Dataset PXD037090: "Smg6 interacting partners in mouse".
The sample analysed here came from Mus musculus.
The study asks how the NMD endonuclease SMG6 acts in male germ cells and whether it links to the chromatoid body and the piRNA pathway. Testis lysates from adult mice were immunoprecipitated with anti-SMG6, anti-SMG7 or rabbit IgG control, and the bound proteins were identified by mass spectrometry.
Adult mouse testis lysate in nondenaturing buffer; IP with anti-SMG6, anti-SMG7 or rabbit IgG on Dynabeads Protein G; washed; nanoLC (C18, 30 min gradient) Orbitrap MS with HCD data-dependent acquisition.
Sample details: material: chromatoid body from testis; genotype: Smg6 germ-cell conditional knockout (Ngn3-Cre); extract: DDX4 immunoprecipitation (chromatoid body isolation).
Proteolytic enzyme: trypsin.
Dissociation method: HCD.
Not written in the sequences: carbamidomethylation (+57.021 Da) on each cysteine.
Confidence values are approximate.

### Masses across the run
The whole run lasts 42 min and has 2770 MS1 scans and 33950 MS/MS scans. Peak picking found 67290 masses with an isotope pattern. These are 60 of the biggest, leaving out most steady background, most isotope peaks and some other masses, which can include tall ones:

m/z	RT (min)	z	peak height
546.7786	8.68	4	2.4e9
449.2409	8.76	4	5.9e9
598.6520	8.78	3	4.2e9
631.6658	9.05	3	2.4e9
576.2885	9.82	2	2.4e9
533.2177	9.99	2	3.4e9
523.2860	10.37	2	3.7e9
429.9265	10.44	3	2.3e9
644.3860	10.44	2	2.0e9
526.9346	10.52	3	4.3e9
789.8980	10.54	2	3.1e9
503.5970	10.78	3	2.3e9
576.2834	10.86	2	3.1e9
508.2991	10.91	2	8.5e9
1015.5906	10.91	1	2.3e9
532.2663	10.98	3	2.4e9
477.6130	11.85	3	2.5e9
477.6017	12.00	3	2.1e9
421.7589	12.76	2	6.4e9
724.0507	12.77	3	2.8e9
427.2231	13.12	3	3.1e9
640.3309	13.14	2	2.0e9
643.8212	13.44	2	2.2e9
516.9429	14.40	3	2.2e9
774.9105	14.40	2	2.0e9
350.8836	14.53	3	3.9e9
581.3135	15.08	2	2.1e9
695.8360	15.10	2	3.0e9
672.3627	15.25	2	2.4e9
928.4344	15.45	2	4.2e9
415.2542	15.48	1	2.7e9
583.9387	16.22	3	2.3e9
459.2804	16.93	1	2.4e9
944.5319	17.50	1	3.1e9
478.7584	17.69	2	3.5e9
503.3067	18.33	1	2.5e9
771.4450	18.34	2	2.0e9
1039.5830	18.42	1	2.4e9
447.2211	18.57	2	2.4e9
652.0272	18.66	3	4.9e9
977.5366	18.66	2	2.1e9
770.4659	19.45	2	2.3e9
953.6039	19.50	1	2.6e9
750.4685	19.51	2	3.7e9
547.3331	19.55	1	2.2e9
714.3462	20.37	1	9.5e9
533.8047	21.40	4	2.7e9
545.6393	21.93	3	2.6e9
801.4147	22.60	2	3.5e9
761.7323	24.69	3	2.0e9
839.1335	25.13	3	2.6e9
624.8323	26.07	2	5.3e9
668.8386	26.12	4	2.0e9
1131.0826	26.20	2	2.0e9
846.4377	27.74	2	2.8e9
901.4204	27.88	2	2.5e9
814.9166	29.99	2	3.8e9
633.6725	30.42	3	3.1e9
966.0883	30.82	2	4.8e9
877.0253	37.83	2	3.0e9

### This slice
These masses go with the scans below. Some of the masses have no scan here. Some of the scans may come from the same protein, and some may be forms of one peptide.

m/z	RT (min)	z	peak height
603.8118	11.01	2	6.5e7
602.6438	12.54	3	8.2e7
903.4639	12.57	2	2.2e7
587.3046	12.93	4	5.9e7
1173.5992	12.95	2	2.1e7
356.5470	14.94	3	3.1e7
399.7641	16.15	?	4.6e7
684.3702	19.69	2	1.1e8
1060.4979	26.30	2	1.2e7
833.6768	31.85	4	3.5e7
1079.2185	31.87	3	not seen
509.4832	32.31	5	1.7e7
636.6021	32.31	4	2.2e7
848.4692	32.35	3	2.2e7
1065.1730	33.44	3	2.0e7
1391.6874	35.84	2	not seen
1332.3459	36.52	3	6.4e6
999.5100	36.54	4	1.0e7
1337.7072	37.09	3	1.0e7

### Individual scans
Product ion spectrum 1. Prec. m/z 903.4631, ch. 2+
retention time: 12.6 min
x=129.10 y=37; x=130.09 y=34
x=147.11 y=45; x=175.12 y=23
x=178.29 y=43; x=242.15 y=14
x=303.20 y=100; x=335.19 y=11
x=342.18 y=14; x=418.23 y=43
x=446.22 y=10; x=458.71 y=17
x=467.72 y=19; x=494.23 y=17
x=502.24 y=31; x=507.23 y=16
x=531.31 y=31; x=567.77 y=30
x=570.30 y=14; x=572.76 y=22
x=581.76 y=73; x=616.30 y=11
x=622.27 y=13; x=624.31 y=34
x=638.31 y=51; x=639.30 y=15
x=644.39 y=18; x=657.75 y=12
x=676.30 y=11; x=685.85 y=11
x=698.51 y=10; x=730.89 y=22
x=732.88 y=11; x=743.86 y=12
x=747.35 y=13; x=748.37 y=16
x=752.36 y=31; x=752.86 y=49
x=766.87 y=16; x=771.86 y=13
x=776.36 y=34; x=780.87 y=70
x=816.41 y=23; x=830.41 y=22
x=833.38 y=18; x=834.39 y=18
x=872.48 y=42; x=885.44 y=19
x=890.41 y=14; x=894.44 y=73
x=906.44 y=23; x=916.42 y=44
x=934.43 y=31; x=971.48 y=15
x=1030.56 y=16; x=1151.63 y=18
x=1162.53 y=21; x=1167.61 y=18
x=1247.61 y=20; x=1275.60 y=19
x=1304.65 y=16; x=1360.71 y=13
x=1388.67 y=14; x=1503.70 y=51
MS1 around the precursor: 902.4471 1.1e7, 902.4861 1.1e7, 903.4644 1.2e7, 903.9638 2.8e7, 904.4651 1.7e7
Fragment assignments:
- y1, 147.11
- y3, 303.20
- y4, 418.23
- y5, 531.31
- y6, 644.39
- y8, 872.48
- y10, 1030.56
- y11, 1167.61
- y13++, 730.89
- b4, 502.24
- b5, 639.30
- b6, 776.36
- b7, 833.38
- b8, 934.43
- b8++, 467.72
- b10, 1162.53
- b10++, 581.76
- b11, 1275.60
- b11++, 638.31
- b13, 1503.70
- b13++, 752.36
- b14++, 780.87
- b15++, 830.41
- y1-H2O, 129.10
- y1-NH3, 130.09
- b5-NH3, 622.27
- b8-H2O, 916.42
- b8-H2O++, 458.71
- b9-H2O++, 507.23
- b10-H2O++, 572.76
- b12-H2O++, 685.85
- b14-H2O++, 771.86
- a6, 748.37
- a8, 906.44
- a11, 1247.61
- prec-H2O++, 894.44
- internal PML, 342.18
- b13++ isotope, 752.86
Candidates: {"VMDRHHGTPMLLDGVK": 0.99}

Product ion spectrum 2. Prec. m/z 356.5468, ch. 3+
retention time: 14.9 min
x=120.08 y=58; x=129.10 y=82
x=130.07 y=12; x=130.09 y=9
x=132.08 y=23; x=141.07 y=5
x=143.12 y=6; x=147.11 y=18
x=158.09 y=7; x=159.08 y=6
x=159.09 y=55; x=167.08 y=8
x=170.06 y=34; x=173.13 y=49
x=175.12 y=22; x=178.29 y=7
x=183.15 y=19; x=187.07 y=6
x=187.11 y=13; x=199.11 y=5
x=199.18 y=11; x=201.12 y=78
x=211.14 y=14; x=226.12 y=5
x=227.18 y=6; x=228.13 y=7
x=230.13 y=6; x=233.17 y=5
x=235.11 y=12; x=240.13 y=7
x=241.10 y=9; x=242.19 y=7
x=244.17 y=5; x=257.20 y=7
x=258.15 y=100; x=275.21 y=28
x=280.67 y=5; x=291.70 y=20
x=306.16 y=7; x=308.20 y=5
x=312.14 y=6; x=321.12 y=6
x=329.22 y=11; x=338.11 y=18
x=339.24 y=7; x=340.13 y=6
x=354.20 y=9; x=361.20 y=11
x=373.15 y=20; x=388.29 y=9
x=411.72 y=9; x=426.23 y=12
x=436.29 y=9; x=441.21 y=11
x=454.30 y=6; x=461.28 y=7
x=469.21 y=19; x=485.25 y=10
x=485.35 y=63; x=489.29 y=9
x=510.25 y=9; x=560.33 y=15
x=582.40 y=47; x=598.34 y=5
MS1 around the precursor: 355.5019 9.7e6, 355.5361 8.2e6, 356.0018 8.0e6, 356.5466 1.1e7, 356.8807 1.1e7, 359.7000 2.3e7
Fragment assignments:
- y1, 147.11
- y2, 275.21
- y3, 388.29
- y4, 485.35
- y5, 582.40
- y5++, 291.70
- b3, 373.15
- y1-H2O, 129.10
- y1-NH3, 130.09
- y2-H2O, 257.20
- a2, 230.13
- internal LPP, 308.20
- internal PIK, 339.24
- internal PPIK, 436.29
- W immonium, 159.09
Candidates: {"WADLPPIKK": 0.99}

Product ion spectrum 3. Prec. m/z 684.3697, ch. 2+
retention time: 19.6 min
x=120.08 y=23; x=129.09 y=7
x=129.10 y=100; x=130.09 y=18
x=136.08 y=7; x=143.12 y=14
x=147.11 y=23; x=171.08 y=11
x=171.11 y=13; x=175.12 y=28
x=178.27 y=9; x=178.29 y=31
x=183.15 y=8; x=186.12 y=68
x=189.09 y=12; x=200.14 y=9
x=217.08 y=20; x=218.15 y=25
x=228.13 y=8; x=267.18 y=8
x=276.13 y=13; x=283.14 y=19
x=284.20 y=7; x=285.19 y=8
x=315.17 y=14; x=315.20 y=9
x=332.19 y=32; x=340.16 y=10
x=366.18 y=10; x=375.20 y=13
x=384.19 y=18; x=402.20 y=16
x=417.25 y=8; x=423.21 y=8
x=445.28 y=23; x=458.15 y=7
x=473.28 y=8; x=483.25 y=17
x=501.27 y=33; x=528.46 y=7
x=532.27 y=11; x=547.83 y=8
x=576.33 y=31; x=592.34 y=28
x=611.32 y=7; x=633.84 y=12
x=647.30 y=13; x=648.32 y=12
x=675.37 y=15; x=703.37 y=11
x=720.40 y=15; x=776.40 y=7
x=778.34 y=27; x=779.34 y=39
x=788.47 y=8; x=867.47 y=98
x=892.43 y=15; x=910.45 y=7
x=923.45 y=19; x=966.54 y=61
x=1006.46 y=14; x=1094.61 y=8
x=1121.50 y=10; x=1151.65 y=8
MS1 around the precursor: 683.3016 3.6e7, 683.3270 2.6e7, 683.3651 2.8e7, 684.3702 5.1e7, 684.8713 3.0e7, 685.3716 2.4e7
Fragment assignments:
- y1, 147.11
- y2, 218.15
- y3, 332.19
- y4, 445.28
- y5, 592.34
- y6, 720.40
- y7, 867.47
- y8, 966.54
- y10, 1151.65
- y10++, 576.33
- y11++, 633.84
- b2, 217.08
- b4, 402.20
- b5, 501.27
- b7, 776.40
- b8, 923.45
- b11++, 611.32
- y1-H2O, 129.10
- y1-NH3, 130.09
- y2-H2O, 200.14
- y3-NH3, 315.17
- y6-NH3, 703.37
- b4-H2O, 384.19
- b5-H2O, 483.25
- a2, 189.09
- prec-H2O++, 675.37
- internal GK, 186.12
- internal LN, 228.13
- internal FQ, 276.13
- internal GKV, 285.19
- internal VFQ, 375.20
- F immonium, 120.08
Candidates: {"TDGKVFQFLNAK": 0.99}

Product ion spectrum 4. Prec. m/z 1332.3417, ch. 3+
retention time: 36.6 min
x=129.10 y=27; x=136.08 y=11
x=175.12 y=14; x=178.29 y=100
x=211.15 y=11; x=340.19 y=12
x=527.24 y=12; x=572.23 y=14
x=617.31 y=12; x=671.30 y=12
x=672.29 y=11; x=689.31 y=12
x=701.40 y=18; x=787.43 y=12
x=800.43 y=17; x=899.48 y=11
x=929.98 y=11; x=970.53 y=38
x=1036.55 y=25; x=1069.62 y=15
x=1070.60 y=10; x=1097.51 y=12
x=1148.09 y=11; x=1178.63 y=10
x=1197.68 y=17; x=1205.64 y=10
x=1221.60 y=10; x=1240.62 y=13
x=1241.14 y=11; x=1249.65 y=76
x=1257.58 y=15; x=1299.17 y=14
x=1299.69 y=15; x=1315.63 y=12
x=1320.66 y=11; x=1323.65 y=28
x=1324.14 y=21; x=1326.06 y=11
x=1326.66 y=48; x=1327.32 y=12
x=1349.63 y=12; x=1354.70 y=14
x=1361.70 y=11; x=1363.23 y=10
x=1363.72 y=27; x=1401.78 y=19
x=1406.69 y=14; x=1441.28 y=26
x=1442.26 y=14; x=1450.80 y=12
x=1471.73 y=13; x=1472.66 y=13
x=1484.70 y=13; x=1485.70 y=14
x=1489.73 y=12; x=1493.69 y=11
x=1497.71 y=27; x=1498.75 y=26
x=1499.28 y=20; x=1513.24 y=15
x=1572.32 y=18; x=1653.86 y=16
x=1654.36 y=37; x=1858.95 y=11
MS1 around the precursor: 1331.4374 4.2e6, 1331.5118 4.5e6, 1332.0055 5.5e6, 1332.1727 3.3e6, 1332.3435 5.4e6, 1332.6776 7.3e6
Fragment assignments:
- y1, 175.12
- y7, 800.43
- y8, 899.48
- y9, 970.53
- y10, 1069.62
- y11, 1197.68
- y13, 1401.78
- y13++, 701.40
- y15++, 787.43
- y18, 1858.95
- y18++, 929.98
- y24++, 1249.65
- y25++, 1299.17
- y26++, 1363.23
- y28++, 1441.28
- y30++, 1572.32
- y31++, 1653.86
- b7, 689.31
- b14, 1497.71
- b21++, 1097.51
- b29++, 1513.24
- y24-H2O++, 1240.62
- y24-NH3++, 1241.14
- y26-NH3++, 1354.70
- b6-H2O, 572.23
- b7-H2O, 671.30
- b7-NH3, 672.29
- prec-NH3+++, 1326.66
- internal PSENV, 527.24
- Y immonium, 136.08
- y31++ isotope, 1654.36
Candidates: {"ASNTSEVYFDGVKVPSENVLGEVGDGFKVAVNILNNGR": 0.90}

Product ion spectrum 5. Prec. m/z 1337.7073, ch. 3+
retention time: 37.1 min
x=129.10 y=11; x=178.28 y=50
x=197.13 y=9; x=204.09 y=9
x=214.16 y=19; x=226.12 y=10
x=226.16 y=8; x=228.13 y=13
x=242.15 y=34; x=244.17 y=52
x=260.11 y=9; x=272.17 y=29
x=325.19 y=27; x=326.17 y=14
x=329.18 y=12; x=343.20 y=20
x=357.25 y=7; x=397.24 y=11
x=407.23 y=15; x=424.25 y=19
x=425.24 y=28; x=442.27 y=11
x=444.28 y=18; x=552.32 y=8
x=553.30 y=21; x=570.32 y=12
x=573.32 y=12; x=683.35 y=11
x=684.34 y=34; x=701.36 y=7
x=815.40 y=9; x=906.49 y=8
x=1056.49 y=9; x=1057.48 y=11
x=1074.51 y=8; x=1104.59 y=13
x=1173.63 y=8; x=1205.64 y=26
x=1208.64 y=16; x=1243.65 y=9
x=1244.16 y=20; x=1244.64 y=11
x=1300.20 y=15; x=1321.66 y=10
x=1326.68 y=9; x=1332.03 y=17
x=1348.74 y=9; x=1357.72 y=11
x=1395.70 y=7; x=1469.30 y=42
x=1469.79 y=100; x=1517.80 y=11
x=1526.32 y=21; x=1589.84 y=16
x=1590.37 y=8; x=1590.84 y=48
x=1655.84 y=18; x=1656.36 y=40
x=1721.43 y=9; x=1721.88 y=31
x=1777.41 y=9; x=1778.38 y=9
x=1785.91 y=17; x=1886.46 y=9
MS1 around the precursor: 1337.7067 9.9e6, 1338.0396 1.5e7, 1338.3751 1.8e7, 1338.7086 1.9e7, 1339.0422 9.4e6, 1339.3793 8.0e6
Fragment assignments:
- y2, 244.17
- y3, 357.25
- y4, 444.28
- y5, 573.32
- y7++, 425.24
- y8, 906.49
- y10, 1104.59
- y11, 1205.64
- y15, 1589.84
- y23++, 1243.65
- y24++, 1300.20
- y27++, 1469.30
- y28++, 1526.32
- b2, 242.15
- b3, 343.20
- b4, 442.27
- b5, 570.32
- b6, 701.36
- b9, 1074.51
- y1-H2O, 129.10
- y2-H2O, 226.16
- y28-NH3++, 1517.80
- b3-H2O, 325.19
- b3-NH3, 326.17
- b4-H2O, 424.25
- b5-H2O, 552.32
- b5-NH3, 553.30
- b6-H2O, 683.35
- b6-NH3, 684.34
- b9-H2O, 1056.49
- b9-NH3, 1057.48
- a2, 214.16
- prec-NH3+++, 1332.03
- internal PQ, 226.12
- internal VQ, 228.13
- internal QM, 260.11
- internal TVQ, 329.18
- y23++ isotope, 1244.16
- y27++ isotope, 1469.79
Candidates: {"QLTVQMMQNPQILAALQERLDGLVDTPTGYIESLPK": 0.99}

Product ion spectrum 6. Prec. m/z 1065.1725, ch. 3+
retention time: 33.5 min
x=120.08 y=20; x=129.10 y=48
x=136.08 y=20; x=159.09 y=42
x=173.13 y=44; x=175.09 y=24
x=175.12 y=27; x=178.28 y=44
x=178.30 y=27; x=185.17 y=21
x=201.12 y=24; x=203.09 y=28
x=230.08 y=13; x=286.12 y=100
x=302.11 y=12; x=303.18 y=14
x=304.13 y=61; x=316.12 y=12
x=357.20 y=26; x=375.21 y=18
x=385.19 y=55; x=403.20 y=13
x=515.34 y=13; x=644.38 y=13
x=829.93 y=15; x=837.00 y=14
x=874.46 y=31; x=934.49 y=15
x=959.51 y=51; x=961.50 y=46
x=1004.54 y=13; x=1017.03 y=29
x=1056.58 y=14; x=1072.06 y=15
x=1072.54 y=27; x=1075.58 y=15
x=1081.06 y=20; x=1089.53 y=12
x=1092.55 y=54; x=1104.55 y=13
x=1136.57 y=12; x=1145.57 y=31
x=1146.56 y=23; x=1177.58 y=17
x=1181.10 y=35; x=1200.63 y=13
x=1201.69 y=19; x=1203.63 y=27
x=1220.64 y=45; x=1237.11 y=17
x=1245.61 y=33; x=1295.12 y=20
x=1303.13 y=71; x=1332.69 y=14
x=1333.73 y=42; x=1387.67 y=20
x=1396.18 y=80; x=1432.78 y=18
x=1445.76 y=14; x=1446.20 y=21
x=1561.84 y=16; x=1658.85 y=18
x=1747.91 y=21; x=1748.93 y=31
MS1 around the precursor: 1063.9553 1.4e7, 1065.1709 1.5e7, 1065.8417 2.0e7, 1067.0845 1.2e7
Fragment assignments:
- y1, 175.12
- y2, 303.18
- y4, 515.34
- y5, 644.38
- y7, 874.46
- y8, 961.50
- y9, 1092.55
- y10, 1220.64
- y11, 1333.73
- y12, 1432.78
- y13, 1561.84
- y15, 1747.91
- y17++, 959.51
- y18++, 1017.03
- y19++, 1081.06
- y20++, 1145.57
- y21++, 1181.10
- y22++, 1245.61
- y23++, 1303.13
- y24++, 1396.18
- b2, 203.09
- b3, 304.13
- b4, 403.20
- b26++, 1446.20
- y10-NH3, 1203.63
- y19-H2O++, 1072.06
- y19-NH3++, 1072.54
- y20-H2O++, 1136.57
- y22-NH3++, 1237.11
- y24-NH3++, 1387.67
- b3-H2O, 286.12
- b4-H2O, 385.19
- a2, 175.09
- a4, 375.21
- internal TV-CO, 173.13
- internal TV, 201.12
- internal WD, 302.11
- internal DEA, 316.12
- W immonium, 159.09
- y15 isotope, 1748.93
Candidates: {"MATVWDEAEQDGIGEEVLKMSTEEIVQR": 0.99}

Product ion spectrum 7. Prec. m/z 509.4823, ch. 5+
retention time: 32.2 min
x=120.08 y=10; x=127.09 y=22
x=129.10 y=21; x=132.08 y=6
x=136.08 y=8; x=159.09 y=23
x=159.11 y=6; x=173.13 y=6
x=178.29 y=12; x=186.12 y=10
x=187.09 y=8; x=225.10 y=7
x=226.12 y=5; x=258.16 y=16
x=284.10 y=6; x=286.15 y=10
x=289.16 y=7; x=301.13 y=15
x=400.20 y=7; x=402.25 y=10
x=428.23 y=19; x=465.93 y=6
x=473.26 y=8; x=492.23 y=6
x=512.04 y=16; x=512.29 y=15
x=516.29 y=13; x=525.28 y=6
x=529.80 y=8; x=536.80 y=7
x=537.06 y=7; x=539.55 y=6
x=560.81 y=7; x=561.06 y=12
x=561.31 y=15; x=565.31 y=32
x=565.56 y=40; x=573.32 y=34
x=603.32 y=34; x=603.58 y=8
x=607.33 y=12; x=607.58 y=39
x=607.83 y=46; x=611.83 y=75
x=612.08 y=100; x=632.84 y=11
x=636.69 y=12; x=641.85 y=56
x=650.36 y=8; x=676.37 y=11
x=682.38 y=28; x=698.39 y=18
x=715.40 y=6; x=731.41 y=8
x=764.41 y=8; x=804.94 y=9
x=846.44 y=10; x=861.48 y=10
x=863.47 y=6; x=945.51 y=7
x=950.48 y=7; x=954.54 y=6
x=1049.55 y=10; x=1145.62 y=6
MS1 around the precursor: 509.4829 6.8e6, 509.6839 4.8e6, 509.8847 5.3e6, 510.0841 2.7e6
Fragment assignments:
- y2, 289.16
- y3, 402.25
- y4, 516.29
- y5, 603.32
- y6, 731.41
- y7, 846.44
- y8, 945.51
- y8++, 473.26
- y9++, 529.80
- y10, 1145.62
- y10++, 573.32
- y11++, 641.85
- y11+++, 428.23
- y12++, 698.39
- y12+++, 465.93
- y14++, 804.94
- y15++, 861.48
- y17++, 954.54
- y17+++, 636.69
- y18+++, 682.38
- y19+++, 715.40
- b2, 286.15
- b3, 400.20
- b9, 1049.55
- b9++, 525.28
- y11-H2O++, 632.84
- a2, 258.16
- W immonium, 159.09
Candidates: {"VWNVHSVLNVLHSLVDKSNINR": 0.99}

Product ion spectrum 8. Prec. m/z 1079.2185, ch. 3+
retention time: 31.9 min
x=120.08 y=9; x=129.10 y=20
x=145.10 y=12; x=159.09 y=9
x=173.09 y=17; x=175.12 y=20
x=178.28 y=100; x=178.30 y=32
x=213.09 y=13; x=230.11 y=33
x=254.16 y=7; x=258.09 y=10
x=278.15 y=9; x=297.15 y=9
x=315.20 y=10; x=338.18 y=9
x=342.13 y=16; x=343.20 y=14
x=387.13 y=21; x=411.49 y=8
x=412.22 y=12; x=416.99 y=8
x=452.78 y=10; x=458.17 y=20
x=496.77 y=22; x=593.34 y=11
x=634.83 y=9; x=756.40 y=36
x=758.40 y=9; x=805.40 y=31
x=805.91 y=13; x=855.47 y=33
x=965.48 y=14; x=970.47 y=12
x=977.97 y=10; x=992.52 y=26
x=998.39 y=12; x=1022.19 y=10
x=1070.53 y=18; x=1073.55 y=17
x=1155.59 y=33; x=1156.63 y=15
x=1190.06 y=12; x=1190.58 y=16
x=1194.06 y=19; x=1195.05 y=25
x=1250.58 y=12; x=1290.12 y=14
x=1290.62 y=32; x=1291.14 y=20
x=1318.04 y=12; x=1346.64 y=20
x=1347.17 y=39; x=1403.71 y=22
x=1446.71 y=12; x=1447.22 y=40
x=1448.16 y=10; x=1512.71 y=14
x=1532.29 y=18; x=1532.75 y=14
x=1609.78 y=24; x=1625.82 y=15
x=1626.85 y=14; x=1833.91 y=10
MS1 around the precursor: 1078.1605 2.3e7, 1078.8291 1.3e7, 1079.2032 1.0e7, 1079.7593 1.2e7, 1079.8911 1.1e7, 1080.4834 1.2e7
Fragment assignments:
- y1, 175.12
- y5, 593.34
- y6, 756.40
- y7, 855.47
- y8, 992.52
- y8++, 496.77
- y9, 1155.59
- y13, 1609.78
- y13++, 805.40
- y19++, 1190.58
- y21++, 1290.62
- y22++, 1347.17
- y23++, 1403.71
- y24++, 1447.22
- y26++, 1532.29
- b2, 173.09
- b3, 230.11
- b4, 343.20
- b15, 1626.85
- b5-H2O, 412.22
- a2, 145.10
- a4, 315.20
- internal PD, 213.09
- internal PDE, 342.13
- F immonium, 120.08
Candidates: {"TAGLSLLAEERQEN[+0.9840]LPDEIYHVYSFALR": 0.55, "TAGLSLLAEERQ[+0.9840]ENLPDEIYHVYSFALR": 0.40}
These differ only in where the modification sits.

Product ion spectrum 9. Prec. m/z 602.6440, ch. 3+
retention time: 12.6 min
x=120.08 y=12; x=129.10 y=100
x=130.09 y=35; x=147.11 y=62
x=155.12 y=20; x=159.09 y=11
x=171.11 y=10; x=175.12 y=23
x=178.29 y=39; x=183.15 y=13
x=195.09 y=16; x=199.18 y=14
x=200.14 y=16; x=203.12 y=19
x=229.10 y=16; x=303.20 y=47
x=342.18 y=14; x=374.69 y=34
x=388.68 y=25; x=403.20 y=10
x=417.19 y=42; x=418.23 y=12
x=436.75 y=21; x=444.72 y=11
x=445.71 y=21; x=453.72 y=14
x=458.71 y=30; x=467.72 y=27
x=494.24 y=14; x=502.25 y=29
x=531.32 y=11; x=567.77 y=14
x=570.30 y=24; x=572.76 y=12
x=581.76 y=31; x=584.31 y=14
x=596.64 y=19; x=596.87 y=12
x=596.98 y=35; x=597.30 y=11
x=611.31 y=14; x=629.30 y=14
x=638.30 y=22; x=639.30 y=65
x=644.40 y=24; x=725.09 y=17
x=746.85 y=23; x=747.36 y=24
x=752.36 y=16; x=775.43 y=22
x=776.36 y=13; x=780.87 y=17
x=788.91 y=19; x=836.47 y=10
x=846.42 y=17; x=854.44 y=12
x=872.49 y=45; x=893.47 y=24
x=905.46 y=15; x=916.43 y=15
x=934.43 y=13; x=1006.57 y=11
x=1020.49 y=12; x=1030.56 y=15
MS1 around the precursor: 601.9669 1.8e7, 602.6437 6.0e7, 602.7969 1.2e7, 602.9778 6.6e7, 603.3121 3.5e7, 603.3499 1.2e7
The same neutral mass as scan 1, at another charge and at about the same time. Recurring here: that scan's b14++, y1, y3, y4, y5, y6, y8 and y10.
Fragment assignments:
- y1, 147.11
- y3, 303.20
- y4, 418.23
- y5, 531.32
- y6, 644.40
- y7, 775.43
- y8, 872.49
- y8++, 436.75
- y10, 1030.56
- y11++, 584.31
- b4, 502.25
- b5, 639.30
- b6, 776.36
- b6++, 388.68
- b7++, 417.19
- b8, 934.43
- b8++, 467.72
- b10++, 581.76
- b11++, 638.30
- b13++, 752.36
- b14++, 780.87
- y1-H2O, 129.10
- y1-NH3, 130.09
- b8-H2O, 916.43
- b8-H2O++, 458.71
- b10-H2O++, 572.76
- b11-H2O++, 629.30
- a2, 203.12
- prec-H2O+++, 596.64
- internal HG, 195.09
- internal PM, 229.10
- internal PML, 342.18
- internal PMLLD, 570.30
- prec-H2O+++ isotope, 596.98
Candidates: {"VMDRHHGTPMLLDGVK": 0.99}

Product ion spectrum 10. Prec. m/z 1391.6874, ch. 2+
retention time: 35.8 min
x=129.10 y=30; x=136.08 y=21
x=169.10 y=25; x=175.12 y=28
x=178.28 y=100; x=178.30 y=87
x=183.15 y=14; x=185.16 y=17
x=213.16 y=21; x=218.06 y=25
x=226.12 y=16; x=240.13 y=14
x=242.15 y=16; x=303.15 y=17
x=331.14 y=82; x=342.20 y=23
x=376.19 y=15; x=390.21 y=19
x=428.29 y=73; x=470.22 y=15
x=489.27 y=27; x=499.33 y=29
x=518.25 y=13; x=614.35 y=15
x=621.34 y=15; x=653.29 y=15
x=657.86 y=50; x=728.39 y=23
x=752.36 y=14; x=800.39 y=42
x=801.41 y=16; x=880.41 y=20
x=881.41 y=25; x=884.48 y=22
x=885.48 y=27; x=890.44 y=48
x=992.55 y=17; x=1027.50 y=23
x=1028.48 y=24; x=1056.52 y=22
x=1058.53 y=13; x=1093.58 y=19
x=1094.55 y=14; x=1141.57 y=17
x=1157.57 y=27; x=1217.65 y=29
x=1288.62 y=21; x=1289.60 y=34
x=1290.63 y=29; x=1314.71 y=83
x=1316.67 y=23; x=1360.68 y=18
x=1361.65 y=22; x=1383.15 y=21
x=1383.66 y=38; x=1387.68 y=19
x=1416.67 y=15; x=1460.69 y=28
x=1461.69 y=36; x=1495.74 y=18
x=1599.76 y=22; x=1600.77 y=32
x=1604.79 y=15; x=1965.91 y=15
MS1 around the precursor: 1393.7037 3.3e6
Fragment assignments:
- y4, 428.29
- y5, 499.33
- y6, 614.35
- y7, 728.39
- y9, 884.48
- y11, 1056.52
- y12, 1157.57
- y13, 1288.62
- y15, 1460.69
- b2, 213.16
- b3, 342.20
- b4, 489.27
- y1-H2O, 129.10
- a2, 185.16
- y9 isotope, 885.48
- y15 isotope, 1461.69
Candidates: {"IVEFLQSFDEITAMTGDGVNDAPALK picked at isotope +1": 0.90}

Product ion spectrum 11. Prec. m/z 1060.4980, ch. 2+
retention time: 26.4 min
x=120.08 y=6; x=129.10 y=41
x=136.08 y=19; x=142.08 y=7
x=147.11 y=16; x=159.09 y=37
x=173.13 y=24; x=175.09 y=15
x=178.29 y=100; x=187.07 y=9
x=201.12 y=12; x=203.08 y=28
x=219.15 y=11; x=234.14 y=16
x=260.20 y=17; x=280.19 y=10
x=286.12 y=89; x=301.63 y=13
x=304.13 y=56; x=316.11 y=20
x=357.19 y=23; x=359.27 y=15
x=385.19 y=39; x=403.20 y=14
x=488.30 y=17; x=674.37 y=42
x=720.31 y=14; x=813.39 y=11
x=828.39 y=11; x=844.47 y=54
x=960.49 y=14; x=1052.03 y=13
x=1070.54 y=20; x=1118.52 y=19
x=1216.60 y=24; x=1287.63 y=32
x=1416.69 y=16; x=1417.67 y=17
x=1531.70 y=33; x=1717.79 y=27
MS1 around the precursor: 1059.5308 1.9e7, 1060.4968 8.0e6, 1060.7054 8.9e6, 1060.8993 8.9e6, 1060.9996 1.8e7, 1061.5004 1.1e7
Relative to scan 6, this peptide measures about 1073.51 Da lighter. Recurring here: that scan's b2, b3 and b4. Shifted by that mass: scan 6's y12 to 359.27 (y3 here).
Fragment assignments:
- y1, 147.11
- y2, 260.20
- y3, 359.27
- y4, 488.30
- y6, 674.37
- y8, 844.47
- y11, 1216.60
- y12, 1287.63
- y13, 1416.69
- y14, 1531.70
- y15, 1717.79
- b2, 203.08
- b3, 304.13
- b4, 403.20
- y1-H2O, 129.10
- y10-NH3, 1070.54
- b3-H2O, 286.12
- b4-H2O, 385.19
- a2, 175.09
- internal TV-CO, 173.13
- internal GE, 187.07
- internal TV, 201.12
- internal DEA, 316.11
- W immonium, 159.09
Candidates: {"MATVWDEAEQDGIGEEVLK": 0.99}

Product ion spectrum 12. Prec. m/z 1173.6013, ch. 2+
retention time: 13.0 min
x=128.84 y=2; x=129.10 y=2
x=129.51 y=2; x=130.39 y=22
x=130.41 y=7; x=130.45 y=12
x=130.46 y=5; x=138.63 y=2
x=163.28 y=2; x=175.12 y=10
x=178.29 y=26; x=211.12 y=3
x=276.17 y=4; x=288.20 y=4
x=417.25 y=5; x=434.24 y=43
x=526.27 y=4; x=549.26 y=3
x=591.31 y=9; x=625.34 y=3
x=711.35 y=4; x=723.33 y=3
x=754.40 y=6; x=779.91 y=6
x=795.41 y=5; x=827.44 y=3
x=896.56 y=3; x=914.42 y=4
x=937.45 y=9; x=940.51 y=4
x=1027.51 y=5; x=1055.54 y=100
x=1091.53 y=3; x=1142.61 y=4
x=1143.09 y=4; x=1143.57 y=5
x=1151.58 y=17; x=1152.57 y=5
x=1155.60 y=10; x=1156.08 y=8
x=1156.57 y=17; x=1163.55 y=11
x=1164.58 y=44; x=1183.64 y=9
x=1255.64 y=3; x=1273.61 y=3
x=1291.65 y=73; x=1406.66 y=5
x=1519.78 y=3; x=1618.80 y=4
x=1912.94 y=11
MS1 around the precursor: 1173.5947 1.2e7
Fragment assignments:
- y1, 175.12
- y2, 276.17
- y4, 434.24
- y5, 549.26
- y7, 723.33
- y9, 937.45
- y11, 1163.55
- y12, 1291.65
- y13, 1406.66
- y14, 1519.78
- y15, 1618.80
- b8, 827.44
- b9, 940.51
- b10, 1055.54
- b11, 1183.64
- b18, 1912.94
- b2-NH3, 211.12
- b7-NH3, 711.35
- b20-NH3++, 1027.51
- prec-H2O++, 1164.58
Candidates: {"AREATQAVLDKPETLSSDASTR": 0.99}

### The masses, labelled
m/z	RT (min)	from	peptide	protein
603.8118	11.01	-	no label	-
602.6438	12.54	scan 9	VMDRHHGTPMLLDGVK	Adissp
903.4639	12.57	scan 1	VMDRHHGTPMLLDGVK	Adissp
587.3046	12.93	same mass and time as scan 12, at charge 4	AREATQAVLDKPETLSSDASTR	Acadvl
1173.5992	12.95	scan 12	AREATQAVLDKPETLSSDASTR	Acadvl
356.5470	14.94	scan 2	WADLPPIKK	Ddx43
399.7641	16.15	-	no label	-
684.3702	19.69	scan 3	TDGKVFQFLNAK	Rpl24
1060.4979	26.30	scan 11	MATVWDEAEQDGIGEEVLK	Psmc3
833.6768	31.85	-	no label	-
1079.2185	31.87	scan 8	TAGLSLLAEERQEN[+0.9840]LPDEIYHVYSFALR (site uncertain)	Ntmt1
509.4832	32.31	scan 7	VWNVHSVLNVLHSLVDKSNINR	Eif3l
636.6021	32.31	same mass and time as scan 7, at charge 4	VWNVHSVLNVLHSLVDKSNINR	Eif3l
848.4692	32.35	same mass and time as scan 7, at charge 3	VWNVHSVLNVLHSLVDKSNINR	Eif3l
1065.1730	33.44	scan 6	MATVWDEAEQDGIGEEVLKMSTEEIVQR	Psmc3
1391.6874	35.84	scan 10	IVEFLQSFDEITAMTGDGVNDAPALK picked at isotope +1	-
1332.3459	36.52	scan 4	ASNTSEVYFDGVKVPSENVLGEVGDGFKVAVNILNNGR	Acadvl
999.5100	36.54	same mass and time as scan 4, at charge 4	ASNTSEVYFDGVKVPSENVLGEVGDGFKVAVNILNNGR	Acadvl
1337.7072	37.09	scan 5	QLTVQMMQNPQILAALQERLDGLVDTPTGYIESLPK	Nap1l1

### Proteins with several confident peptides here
- Scans 4 and 12: 2 peptides of Very long-chain specific acyl-CoA dehydrogenase, mitochondrial (Acadvl, P50544). These scans cover residues 42-63 and 305-342 of its 656 residues.
- Scans 6 and 11: 2 peptides of 26S proteasome regulatory subunit 6A (Psmc3, O88685). These scans cover residues 20-47 of its 442 residues.